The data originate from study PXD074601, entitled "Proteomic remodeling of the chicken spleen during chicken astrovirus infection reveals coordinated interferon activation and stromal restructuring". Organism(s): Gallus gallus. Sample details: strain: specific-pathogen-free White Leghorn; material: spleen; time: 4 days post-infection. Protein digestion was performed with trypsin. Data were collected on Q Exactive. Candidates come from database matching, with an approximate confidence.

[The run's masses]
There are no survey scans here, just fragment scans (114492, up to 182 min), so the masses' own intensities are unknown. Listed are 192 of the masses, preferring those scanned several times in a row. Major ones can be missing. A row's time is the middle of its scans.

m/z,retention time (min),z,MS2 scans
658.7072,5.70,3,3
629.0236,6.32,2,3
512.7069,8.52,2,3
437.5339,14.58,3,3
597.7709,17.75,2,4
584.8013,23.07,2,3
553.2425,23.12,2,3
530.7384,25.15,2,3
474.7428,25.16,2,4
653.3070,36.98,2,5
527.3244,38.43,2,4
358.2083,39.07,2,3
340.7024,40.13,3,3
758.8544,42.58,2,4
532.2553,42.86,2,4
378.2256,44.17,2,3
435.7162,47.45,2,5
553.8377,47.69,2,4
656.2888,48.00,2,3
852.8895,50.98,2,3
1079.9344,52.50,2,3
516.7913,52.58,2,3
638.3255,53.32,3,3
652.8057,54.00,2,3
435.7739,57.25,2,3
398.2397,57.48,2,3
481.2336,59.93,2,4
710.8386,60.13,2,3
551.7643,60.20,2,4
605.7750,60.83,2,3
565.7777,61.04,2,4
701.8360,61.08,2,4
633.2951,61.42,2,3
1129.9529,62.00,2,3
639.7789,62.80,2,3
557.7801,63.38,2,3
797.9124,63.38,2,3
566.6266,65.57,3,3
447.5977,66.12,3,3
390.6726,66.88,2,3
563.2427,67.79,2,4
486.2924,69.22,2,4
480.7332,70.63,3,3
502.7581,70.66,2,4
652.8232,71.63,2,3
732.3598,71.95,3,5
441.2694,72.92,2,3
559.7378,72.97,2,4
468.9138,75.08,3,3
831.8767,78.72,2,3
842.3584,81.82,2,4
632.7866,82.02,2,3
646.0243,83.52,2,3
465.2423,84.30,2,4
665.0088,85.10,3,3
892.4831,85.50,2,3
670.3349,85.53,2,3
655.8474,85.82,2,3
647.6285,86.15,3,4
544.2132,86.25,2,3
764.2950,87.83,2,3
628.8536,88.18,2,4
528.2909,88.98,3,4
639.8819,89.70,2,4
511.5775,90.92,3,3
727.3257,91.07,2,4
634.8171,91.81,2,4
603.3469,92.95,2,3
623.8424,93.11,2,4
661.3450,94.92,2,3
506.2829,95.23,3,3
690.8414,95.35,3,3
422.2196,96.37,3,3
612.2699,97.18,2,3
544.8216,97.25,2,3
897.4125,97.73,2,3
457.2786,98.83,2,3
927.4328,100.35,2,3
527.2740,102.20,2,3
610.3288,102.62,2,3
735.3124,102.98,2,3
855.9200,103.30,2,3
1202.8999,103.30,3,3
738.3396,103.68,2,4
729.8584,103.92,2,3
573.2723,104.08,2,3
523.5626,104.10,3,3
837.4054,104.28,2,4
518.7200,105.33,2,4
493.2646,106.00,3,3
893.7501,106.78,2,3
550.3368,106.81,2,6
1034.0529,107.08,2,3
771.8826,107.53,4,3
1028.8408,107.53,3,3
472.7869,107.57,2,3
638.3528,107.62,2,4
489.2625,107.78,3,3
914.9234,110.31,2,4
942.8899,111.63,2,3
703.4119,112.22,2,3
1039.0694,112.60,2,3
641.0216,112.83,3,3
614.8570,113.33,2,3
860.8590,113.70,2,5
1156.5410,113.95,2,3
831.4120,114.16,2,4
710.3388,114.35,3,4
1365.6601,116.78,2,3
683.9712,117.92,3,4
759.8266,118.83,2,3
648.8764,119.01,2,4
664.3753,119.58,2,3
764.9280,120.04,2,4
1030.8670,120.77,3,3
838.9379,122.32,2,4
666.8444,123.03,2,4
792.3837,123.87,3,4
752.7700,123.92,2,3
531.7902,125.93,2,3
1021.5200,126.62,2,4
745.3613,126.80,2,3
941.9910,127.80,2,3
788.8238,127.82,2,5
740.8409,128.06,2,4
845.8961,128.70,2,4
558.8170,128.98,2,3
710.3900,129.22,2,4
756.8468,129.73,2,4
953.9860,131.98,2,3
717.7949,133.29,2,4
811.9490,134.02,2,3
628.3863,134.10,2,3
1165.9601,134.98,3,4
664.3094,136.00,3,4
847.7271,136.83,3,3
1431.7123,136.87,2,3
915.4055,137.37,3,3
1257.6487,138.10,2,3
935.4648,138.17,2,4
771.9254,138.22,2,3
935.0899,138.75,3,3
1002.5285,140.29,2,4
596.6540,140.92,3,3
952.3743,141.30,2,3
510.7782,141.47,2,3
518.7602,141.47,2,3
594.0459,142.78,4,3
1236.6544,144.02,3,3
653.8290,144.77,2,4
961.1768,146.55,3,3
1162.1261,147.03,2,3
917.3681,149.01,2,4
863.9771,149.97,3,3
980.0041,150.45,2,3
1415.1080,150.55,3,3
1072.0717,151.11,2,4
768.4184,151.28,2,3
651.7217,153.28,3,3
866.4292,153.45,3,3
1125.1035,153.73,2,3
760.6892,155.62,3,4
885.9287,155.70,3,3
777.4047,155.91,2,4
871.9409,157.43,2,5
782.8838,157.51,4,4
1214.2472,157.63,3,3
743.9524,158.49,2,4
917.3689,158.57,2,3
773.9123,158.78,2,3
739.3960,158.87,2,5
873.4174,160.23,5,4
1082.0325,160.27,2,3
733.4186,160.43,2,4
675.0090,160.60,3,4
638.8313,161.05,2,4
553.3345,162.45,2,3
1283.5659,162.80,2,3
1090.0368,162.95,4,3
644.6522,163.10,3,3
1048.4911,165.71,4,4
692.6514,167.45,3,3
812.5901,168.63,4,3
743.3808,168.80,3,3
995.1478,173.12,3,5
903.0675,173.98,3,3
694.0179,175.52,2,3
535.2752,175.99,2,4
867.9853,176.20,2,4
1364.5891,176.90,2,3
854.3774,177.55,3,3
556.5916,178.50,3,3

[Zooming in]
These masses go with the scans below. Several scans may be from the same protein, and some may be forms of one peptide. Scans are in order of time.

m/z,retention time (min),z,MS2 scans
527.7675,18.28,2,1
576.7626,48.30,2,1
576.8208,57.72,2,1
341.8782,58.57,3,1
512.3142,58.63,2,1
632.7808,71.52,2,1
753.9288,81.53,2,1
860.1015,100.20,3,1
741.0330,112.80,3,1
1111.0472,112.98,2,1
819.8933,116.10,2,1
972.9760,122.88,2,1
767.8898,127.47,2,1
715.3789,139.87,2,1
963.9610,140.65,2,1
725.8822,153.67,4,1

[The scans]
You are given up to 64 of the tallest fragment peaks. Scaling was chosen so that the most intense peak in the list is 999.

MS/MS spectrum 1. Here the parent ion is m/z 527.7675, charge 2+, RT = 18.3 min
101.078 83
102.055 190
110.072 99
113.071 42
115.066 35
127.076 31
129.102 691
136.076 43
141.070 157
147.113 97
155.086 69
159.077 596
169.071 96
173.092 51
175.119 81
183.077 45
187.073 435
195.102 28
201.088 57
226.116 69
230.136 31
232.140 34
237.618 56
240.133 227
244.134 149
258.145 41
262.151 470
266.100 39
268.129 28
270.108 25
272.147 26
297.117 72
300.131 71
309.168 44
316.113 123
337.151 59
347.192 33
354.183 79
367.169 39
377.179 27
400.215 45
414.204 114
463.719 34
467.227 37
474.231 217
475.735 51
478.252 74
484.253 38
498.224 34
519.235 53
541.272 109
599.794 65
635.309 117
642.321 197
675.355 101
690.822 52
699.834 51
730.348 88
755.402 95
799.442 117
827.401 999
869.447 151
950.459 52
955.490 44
ID: NANLTGHAEK
Match probability: 90%
From: Ribosomal protein S6 kinase alpha-5 (RPS6KA5, Q5F3L1)
Matched peaks:
* 147.113 = y1 +K
* 347.192 = y3 +AE
* 484.253 = y4 +H
* 541.272 = y5 +G
* 642.321 = y6 +T
* 755.402 = y7 +L
* 869.447 = y8 +N
* 300.131 = b3 +NAN
* 129.102 = y1-H2O
* 258.145 = y2-H2O
* 467.227 = y4-NH3
* 102.055 = imm E
* 110.072 = imm H

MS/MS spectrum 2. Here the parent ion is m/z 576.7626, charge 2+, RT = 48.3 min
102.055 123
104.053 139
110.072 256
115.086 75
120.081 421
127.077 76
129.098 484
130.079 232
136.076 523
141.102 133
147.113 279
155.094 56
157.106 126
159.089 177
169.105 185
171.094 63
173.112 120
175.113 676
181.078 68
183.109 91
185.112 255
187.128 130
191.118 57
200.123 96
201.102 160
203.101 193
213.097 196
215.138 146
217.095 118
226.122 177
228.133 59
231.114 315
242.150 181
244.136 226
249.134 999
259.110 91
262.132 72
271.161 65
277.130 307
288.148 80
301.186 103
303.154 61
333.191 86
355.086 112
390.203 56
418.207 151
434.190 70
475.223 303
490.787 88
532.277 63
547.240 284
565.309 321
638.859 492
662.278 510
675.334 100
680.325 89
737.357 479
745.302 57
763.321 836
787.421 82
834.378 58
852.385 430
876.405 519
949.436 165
ID: EFLTDENER
Match probability: 90%
From: Ribosomal protein S6 kinase alpha-5 (RPS6KA5, Q5F3L1)
Matched peaks:
* 418.207 = y3 +NER
* 547.240 = y4 +E
* 662.278 = y5 +D
* 763.321 = y6 +T
* 876.405 = y7 +L
* 390.203 = b3 +EFL
* 745.302 = y6-H2O
* 259.110 = b2-H2O
* 102.055 = a1
* 120.081 = imm F

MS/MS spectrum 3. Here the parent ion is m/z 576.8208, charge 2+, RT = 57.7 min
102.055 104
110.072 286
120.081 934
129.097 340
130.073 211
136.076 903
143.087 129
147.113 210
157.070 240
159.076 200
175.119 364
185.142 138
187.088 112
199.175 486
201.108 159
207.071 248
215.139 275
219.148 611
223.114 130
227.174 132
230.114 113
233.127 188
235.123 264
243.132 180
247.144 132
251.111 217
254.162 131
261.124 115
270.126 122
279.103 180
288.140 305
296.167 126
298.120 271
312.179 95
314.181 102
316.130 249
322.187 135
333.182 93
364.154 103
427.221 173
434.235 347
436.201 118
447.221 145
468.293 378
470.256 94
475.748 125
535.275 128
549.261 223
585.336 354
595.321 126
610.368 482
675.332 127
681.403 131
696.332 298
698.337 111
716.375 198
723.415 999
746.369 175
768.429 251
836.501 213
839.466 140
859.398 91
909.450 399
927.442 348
ID: ELAASAPPGLAR
Match probability: 85%
From: Carboxypeptidase D (CPD, A0A8V1AK78)
Matched peaks:
* 175.119 = y1 +R
* 610.368 = y6
* 681.403 = y7 +A
* 768.429 = y8 +S
* 839.466 = y9 +A
* 243.132 = b2 +EL
* 102.055 = a1
* 215.139 = a2

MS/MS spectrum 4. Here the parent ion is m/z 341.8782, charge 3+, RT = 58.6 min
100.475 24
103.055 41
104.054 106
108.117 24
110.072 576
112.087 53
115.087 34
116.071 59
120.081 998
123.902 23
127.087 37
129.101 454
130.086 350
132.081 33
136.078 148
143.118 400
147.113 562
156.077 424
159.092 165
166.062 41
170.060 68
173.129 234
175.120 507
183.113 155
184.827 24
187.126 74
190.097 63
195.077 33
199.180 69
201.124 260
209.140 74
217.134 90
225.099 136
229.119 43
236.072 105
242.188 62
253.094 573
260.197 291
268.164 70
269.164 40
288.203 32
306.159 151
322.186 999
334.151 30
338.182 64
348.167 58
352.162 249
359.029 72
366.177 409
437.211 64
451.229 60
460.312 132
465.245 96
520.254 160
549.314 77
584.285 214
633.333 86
ID: LDHVVSIIK
Match probability: 99%
From: type I protein arginine methyltransferase (prmt1, A0A292SXQ0)
Matched peaks:
* 147.113 = y1 +K
* 260.197 = y2 +I
* 460.312 = y4 +SI
* 229.119 = b2 +LD
* 366.177 = b3 +H
* 465.245 = b4 +V
* 129.101 = y1-H2O
* 130.086 = y1-NH3
* 242.188 = y2-H2O
* 348.167 = b3-H2O
* 633.333 = b6-H2O
* 201.124 = a2
* 338.182 = a3
* 352.162 = internal DHV
* 451.229 = internal DHVV
* 110.072 = imm H

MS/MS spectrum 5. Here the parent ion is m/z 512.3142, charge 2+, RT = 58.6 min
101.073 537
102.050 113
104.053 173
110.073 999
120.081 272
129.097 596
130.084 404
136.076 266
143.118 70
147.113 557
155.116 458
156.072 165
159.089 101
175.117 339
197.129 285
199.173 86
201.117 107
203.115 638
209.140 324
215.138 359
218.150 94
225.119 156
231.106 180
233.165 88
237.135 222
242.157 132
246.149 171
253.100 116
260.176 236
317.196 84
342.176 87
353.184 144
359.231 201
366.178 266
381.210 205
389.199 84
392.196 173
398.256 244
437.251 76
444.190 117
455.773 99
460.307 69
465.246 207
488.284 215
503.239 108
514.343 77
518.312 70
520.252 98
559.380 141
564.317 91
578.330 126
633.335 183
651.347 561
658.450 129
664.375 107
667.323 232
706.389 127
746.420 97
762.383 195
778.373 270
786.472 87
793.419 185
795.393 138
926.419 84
The same neutral mass as scan 4, in a different charge state and at about the same time. Recurring here: scan 4's b3, b4 and y1.
ID: LDHVVSIIK
Match probability: 99%
From: type I protein arginine methyltransferase (prmt1, A0A292SXQ0)
Matched peaks:
* 147.113 = y1 +K
* 559.380 = y5
* 658.450 = y6 +V
* 398.256 = y7++ +H
* 455.773 = y8++ +D
* 366.178 = b3 +LDH
* 465.246 = b4 +V
* 564.317 = b5 +V
* 651.347 = b6 +S
* 130.084 = y1-NH3
* 633.335 = b6-H2O
* 746.420 = b7-H2O
* 437.251 = a4
* 110.073 = imm H
Apparently also in the isolation window: VMQFQGMGK (2+), giving y4 392.196, y5 520.252, y6 667.323, y8 926.419

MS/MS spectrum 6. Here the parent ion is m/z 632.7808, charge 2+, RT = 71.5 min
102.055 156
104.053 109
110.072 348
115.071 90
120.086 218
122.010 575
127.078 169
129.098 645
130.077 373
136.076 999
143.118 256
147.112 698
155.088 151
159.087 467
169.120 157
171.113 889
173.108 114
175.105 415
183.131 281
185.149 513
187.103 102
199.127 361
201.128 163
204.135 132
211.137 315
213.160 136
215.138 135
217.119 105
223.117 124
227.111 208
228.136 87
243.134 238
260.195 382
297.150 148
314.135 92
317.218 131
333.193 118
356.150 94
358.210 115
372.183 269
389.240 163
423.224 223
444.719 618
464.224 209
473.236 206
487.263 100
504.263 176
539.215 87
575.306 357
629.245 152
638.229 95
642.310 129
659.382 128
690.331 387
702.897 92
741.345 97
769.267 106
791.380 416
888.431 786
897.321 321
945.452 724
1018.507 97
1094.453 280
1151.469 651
ID: LGC[+45.9877]GPTDADEIK
Match probability: 99%
From: Ribosomal protein S6 kinase alpha-5 (RPS6KA5, Q5F3L1)
Matched peaks:
* 147.112 = y1 +K
* 260.195 = y2 +I
* 389.240 = y3 +E
* 504.263 = y4 +D
* 575.306 = y5 +A
* 690.331 = y6 +D
* 791.380 = y7 +T
* 888.431 = y8 +P
* 444.719 = y8++
* 945.452 = y9 +G
* 473.236 = y9++
* 1094.453 = y10 +C[+45.9877]
* 1151.469 = y11 +G
* 171.113 = b2 +LG
* 464.224 = y9-H2O++
* 539.215 = y10-NH3++
* 143.118 = a2
* 215.138 = internal EI-CO
* 243.134 = internal EI
* 314.135 = internal PTD
* 629.245 = internal PTDADE
* 102.055 = imm E

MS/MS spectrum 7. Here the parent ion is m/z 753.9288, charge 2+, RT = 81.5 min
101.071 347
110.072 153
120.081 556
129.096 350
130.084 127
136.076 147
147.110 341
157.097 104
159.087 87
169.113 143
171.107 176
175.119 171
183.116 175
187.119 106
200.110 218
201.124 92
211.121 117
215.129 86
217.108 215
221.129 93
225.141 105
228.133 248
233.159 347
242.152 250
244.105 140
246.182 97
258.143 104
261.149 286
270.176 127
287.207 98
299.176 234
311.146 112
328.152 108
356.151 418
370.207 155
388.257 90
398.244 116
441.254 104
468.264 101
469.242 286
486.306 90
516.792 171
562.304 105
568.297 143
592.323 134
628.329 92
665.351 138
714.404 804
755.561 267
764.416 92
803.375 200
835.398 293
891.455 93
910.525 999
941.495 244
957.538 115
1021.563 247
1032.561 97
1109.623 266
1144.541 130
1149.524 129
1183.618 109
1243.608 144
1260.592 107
ID: VGLQAQPVPEEIVK
Match probability: 99%
From: Ankyrin 3 (ANK3, A0A8V0YBQ9)
Matched peaks:
* 147.110 = y1 +K
* 246.182 = y2 +V
* 714.404 = y6
* 910.525 = y8 +PV
* 1109.623 = y10 +AQ
* 157.097 = b2 +VG
* 398.244 = b4 +LQ
* 130.084 = y1-NH3
* 1021.563 = y9-NH3
* 370.207 = internal GLQA
* 568.297 = internal PEEIV
* 665.351 = internal PVPEEI
* 101.071 = imm Q

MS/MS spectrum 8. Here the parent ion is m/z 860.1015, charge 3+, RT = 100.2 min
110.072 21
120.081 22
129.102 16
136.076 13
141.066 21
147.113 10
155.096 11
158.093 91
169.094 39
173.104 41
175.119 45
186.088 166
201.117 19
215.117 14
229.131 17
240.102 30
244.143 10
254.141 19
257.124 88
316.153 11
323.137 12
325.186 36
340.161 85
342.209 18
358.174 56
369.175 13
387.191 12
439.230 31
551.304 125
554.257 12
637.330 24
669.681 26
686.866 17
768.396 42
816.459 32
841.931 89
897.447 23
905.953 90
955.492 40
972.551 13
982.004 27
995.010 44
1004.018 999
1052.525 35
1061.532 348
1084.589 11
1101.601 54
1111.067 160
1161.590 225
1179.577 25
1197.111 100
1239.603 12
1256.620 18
ID: NAATVDPVQFYVGDERPGTTTIAR
Match probability: 99%
From: Ribosomal protein S6 kinase alpha-5 (RPS6KA5, Q5F3L1)
Matched peaks:
* 175.119 = y1 +R
* 816.459 = y8
* 972.551 = y9 +R
* 1101.601 = y10 +E
* 551.304 = y10++
* 637.330 = y12++ +GD
* 686.866 = y13++ +V
* 841.931 = y15++ +FY
* 905.953 = y16++ +Q
* 955.492 = y17++ +V
* 1004.018 = y18++ +P
* 1061.532 = y19++ +D
* 1111.067 = y20++ +V
* 1161.590 = y21++ +T
* 1197.111 = y22++ +A
* 186.088 = b2 +NA
* 257.124 = b3 +A
* 358.174 = b4 +T
* 768.396 = b8
* 1256.620 = y12-NH3
* 897.447 = y16-NH3++
* 995.010 = y18-H2O++
* 1052.525 = y19-H2O++
* 340.161 = b4-H2O
* 439.230 = b5-H2O
* 554.257 = b6-H2O
* 158.093 = a2
* 229.131 = a3
* 316.153 = internal TVD
* 325.186 = internal PVQ
* 387.191 = internal ATVD
* 120.081 = imm F
* 136.076 = imm Y

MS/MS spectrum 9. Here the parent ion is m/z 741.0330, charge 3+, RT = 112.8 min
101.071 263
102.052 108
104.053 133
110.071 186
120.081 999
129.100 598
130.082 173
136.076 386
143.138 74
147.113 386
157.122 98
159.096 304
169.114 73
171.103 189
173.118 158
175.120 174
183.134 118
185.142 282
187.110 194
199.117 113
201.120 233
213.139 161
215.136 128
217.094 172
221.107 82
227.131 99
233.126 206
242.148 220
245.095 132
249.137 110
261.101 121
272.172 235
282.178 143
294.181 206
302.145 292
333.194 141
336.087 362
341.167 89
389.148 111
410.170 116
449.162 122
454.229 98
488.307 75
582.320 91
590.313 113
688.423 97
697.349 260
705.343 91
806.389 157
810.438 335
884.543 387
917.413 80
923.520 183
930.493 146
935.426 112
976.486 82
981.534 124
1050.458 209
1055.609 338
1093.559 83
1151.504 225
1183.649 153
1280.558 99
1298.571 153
ID: DLKPENLLFTDETDNSEIK
Match probability: 99%
From: Ribosomal protein S6 kinase alpha-5 (RPS6KA5, Q5F3L1)
Matched peaks:
* 147.113 = y1 +K
* 590.313 = y5
* 705.343 = y6 +D
* 806.389 = y7 +T
* 935.426 = y8 +E
* 1050.458 = y9 +D
* 1151.504 = y10 +T
* 1298.571 = y11 +F
* 697.349 = b6
* 810.438 = b7 +L
* 923.520 = b8 +L
* 917.413 = y8-H2O
* 1280.558 = y11-H2O
* 454.229 = internal PENL
* 120.081 = imm F
Apparently also in the isolation window: VSIQGNPVSILVEK (2+), giving b2 187.110, y4 488.307, y6 688.423, y8 884.543, y10 1055.609

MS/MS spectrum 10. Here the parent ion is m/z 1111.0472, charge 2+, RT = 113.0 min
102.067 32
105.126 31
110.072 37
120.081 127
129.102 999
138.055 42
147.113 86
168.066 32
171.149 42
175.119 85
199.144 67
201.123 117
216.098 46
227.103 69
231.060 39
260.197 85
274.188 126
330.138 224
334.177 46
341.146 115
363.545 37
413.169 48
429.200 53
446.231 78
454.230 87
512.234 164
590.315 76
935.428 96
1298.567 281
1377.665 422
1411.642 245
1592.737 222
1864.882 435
Same neutral mass as scan 9, in a different charge state and at about the same time. Recurring here: scan 9's y1, y5, y8 and y11.
ID: DLKPENLLFTDETDNSEIK
Match probability: 90%
From: Ribosomal protein S6 kinase alpha-5 (RPS6KA5, Q5F3L1)
Matched peaks:
* 147.113 = y1 +K
* 260.197 = y2 +I
* 590.315 = y5 +NSE
* 935.428 = y8 +ETD
* 1298.567 = y11 +FTD
* 1864.882 = y16
* 129.102 = y1-H2O
* 201.123 = a2
* 341.146 = internal PEN
* 454.230 = internal PENL
* 120.081 = imm F

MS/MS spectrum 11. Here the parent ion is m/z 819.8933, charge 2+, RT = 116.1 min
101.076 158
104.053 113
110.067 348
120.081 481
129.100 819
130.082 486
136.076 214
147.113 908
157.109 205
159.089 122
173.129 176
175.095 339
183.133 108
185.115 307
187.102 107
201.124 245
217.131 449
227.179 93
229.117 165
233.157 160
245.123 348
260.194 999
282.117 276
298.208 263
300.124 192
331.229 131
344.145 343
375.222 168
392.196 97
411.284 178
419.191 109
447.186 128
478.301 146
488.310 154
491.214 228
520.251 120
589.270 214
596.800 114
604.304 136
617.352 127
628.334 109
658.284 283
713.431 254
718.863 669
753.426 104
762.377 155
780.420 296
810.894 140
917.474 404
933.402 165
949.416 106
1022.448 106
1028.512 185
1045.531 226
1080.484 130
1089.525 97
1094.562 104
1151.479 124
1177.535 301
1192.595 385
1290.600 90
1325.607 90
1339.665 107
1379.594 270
ID: DSPFFQHYELDLK
Match probability: 99%
From: Ribosomal protein S6 kinase alpha-5 (RPS6KA5, Q5F3L1)
Matched peaks:
* 147.113 = y1 +K
* 260.194 = y2 +L
* 375.222 = y3 +D
* 488.310 = y4 +L
* 617.352 = y5 +E
* 780.420 = y6 +Y
* 917.474 = y7 +H
* 1045.531 = y8 +Q
* 1192.595 = y9 +F
* 596.800 = y9++
* 1339.665 = y10 +F
* 718.863 = y11++ +P
* 762.377 = y12++ +S
* 300.124 = b3 +DSP
* 447.186 = b4 +F
* 1022.448 = b8
* 1151.479 = b9 +E
* 1379.594 = b11 +LD
* 1028.512 = y8-NH3
* 419.191 = a4
* 810.894 = precursor-H2O++
* 201.124 = internal LD-CO
* 229.117 = internal LD
* 392.196 = internal PFF
* 120.081 = imm F
* 136.076 = imm Y

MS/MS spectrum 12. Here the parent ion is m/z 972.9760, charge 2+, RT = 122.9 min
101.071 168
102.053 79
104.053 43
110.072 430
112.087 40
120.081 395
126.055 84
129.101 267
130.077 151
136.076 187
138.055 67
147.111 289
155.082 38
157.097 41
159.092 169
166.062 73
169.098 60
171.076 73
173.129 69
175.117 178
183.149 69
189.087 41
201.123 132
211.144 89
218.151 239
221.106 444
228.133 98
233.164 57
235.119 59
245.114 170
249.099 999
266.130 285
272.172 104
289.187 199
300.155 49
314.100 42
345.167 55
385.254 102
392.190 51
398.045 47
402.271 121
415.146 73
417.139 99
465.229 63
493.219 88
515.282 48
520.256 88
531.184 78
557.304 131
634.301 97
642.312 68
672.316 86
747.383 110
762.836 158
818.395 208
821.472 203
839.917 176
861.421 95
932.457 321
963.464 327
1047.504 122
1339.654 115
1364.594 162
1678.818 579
ID: QHPFFQNINWDDLAAK as its M+1 isotope
Match probability: 90%
From: Ribosomal protein S6 kinase alpha-5 (RPS6KA5, Q5F3L1)
Matched peaks:
* 147.111 = y1 +K
* 218.151 = y2 +A
* 289.187 = y3 +A
* 402.271 = y4 +L
* 818.395 = y7 +WDD
* 932.457 = y8 +N
* 1678.818 = y14
* 839.917 = y14++
* 266.130 = b2 +QH
* 129.101 = y1-H2O
* 201.123 = y2-NH3
* 249.099 = b2-NH3
* 345.167 = b3-H2O
* 493.219 = b4-NH3
* 762.836 = b12-H2O++
* 101.071 = a1
* 963.464 = precursor-H2O++
* 228.133 = internal NI
* 235.119 = internal HP
* 300.155 = internal DLA
* 417.139 = internal WDD
* 520.256 = internal PFFQ
* 531.184 = internal NWDD
* 634.301 = internal PFFQN
* 747.383 = internal PFFQNI
* 110.072 = imm H
* 120.081 = imm F
* 159.092 = imm W

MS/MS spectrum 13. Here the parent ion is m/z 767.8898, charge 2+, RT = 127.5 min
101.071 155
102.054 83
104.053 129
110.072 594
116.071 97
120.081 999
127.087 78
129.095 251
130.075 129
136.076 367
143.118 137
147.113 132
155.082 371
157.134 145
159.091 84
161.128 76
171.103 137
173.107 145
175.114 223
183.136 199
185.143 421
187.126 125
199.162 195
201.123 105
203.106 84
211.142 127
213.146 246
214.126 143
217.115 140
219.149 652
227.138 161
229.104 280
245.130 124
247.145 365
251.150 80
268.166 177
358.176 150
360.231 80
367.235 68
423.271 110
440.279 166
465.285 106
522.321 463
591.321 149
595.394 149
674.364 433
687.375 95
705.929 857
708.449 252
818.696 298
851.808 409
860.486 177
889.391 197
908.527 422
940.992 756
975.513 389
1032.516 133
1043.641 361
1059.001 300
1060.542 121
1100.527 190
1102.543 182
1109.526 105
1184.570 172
ID: no confident match

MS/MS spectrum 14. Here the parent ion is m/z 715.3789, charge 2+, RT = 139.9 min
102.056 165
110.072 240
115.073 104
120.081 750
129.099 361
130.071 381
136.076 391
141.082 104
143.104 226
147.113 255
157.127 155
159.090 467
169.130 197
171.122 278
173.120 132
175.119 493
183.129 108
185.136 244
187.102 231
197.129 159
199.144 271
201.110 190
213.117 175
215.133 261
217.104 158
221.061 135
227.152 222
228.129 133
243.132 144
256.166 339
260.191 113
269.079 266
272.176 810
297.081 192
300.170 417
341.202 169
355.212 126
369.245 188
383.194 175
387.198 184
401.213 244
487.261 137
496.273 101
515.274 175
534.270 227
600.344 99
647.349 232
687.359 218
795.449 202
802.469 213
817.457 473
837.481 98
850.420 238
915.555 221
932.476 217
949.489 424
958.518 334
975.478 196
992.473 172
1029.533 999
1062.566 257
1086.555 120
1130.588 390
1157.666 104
ID: WLTPDGLIFPDR
Match probability: 99%
From: type I protein arginine methyltransferase (prmt1, A0A292SXQ0)
Matched peaks:
* 175.119 = y1 +R
* 387.198 = y3 +PD
* 534.270 = y4 +F
* 647.349 = y5 +I
* 817.457 = y7 +GL
* 932.476 = y8 +D
* 1029.533 = y9 +P
* 515.274 = y9++
* 1130.588 = y10 +T
* 300.170 = b2 +WL
* 401.213 = b3 +T
* 272.176 = a2
* 383.194 = internal PDGL
* 496.273 = internal PDGLI
* 120.081 = imm F
* 159.090 = imm W

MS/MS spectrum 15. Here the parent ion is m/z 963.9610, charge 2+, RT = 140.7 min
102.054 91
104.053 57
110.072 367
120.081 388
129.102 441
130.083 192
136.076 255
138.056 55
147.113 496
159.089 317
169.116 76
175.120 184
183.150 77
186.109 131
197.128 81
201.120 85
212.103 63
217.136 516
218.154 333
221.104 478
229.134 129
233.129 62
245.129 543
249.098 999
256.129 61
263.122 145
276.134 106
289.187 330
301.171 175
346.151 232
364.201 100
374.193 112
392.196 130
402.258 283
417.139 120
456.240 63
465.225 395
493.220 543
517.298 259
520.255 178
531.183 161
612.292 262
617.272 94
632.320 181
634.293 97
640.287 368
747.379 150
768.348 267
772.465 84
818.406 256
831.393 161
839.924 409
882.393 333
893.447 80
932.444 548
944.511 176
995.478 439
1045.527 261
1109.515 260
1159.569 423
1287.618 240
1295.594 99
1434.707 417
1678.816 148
ID: [-17.0265]-QHPFFQNINWDDLAAK
Match probability: 99%
From: Ribosomal protein S6 kinase alpha-5 (RPS6KA5, Q5F3L1)
Matched peaks:
* 147.113 = y1 +K
* 218.154 = y2 +A
* 289.187 = y3 +A
* 517.298 = y5 +DL
* 632.320 = y6 +D
* 818.406 = y7 +W
* 932.444 = y8 +N
* 1045.527 = y9 +I
* 1159.569 = y10 +N
* 1287.618 = y11 +Q
* 1434.707 = y12 +F
* 1678.816 = y14 +PF
* 839.924 = y14++
* 249.098 = b2 +[-17.0265]-QH
* 346.151 = b3 +P
* 493.220 = b4 +F
* 640.287 = b5 +F
* 768.348 = b6 +Q
* 882.393 = b7 +N
* 995.478 = b8 +I
* 1109.515 = b9 +N
* 1295.594 = b10 +W
* 129.102 = y1-H2O
* 201.120 = y2-NH3
* 831.393 = y14-NH3++
* 221.104 = a2
* 465.225 = a4
* 612.292 = a5
* 217.136 = internal PF-CO
* 245.129 = internal PF
* 276.134 = internal FQ
* 392.196 = internal PFF
* 417.139 = internal WDD
* 520.255 = internal PFFQ
* 531.183 = internal NWDD
* 747.379 = internal PFFQNI
* 110.072 = imm H
* 120.081 = imm F
* 159.089 = imm W

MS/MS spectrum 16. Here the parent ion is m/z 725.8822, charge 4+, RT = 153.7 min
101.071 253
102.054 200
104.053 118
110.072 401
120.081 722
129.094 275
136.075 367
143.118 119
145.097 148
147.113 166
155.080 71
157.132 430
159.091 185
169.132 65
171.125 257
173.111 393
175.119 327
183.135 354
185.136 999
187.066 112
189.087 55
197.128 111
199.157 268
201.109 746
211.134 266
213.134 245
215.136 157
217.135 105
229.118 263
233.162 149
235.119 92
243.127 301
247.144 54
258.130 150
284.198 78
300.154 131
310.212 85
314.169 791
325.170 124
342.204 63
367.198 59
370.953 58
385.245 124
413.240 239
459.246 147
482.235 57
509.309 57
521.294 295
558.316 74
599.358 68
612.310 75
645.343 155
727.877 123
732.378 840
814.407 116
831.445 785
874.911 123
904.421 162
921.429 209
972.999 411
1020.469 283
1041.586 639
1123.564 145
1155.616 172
ID: LAEVLEAVMPHLDQAQNPLVSSVFHR
Match probability: 90%
From: Ubiquitin conjugation factor E4 A (UBE4A, A0A8V0ZZ44)
Matched peaks:
* 175.119 = y1 +R
* 459.246 = y3 +FH
* 558.316 = y4 +V
* 645.343 = y5 +S
* 732.378 = y6 +S
* 831.445 = y7 +V
* 1041.586 = y9 +PL
* 521.294 = y9++
* 1155.616 = y10 +N
* 972.999 = y17++
* 1123.564 = y20++ +AVM
* 314.169 = b3 +LAE
* 413.240 = b4 +V
* 814.407 = y7-NH3
* 157.132 = a2
* 385.245 = a4
* 229.118 = internal EV
* 235.119 = internal PH
* 247.144 = internal VF
* 300.154 = internal AEV
* 310.212 = internal PLV
* 342.204 = internal EVL
* 101.071 = imm Q
* 102.054 = imm E
* 104.053 = imm M
* 110.072 = imm H
* 120.081 = imm F

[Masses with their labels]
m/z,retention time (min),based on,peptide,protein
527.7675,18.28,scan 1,NANLTGHAEK,RPS6KA5
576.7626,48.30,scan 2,EFLTDENER,RPS6KA5
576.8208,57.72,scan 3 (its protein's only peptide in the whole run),ELAASAPPGLAR,CPD (rests on one peptide)
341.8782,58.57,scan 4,LDHVVSIIK,prmt1
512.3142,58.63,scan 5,LDHVVSIIK,prmt1
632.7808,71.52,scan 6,LGC[+45.9877]GPTDADEIK,RPS6KA5
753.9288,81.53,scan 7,VGLQAQPVPEEIVK,ANK3
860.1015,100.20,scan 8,NAATVDPVQFYVGDERPGTTTIAR,RPS6KA5
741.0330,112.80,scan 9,DLKPENLLFTDETDNSEIK,RPS6KA5
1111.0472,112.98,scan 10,DLKPENLLFTDETDNSEIK,RPS6KA5
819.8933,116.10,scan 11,DSPFFQHYELDLK,RPS6KA5
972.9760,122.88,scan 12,QHPFFQNINWDDLAAK as its M+1 isotope,RPS6KA5
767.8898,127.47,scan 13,not assigned,-
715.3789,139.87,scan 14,WLTPDGLIFPDR,prmt1
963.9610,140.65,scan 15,[-17.0265]-QHPFFQNINWDDLAAK,RPS6KA5
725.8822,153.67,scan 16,LAEVLEAVMPHLDQAQNPLVSSVFHR,UBE4A

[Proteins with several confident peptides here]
- Scans 1, 2, 6, 8, 9, 10, 11, 12 and 15: 7 peptides of Ribosomal protein S6 kinase alpha-5 (RPS6KA5, Q5F3L1). These scans cover residues 24-33, 191-199, 292-319, 377-400, 406-418 and 534-552 of its 789 residues.
- Scans 4, 5 and 14: 2 peptides of type I protein arginine methyltransferase (prmt1, A0A292SXQ0). These scans cover residues 133-141 and 182-193 of its 369 residues.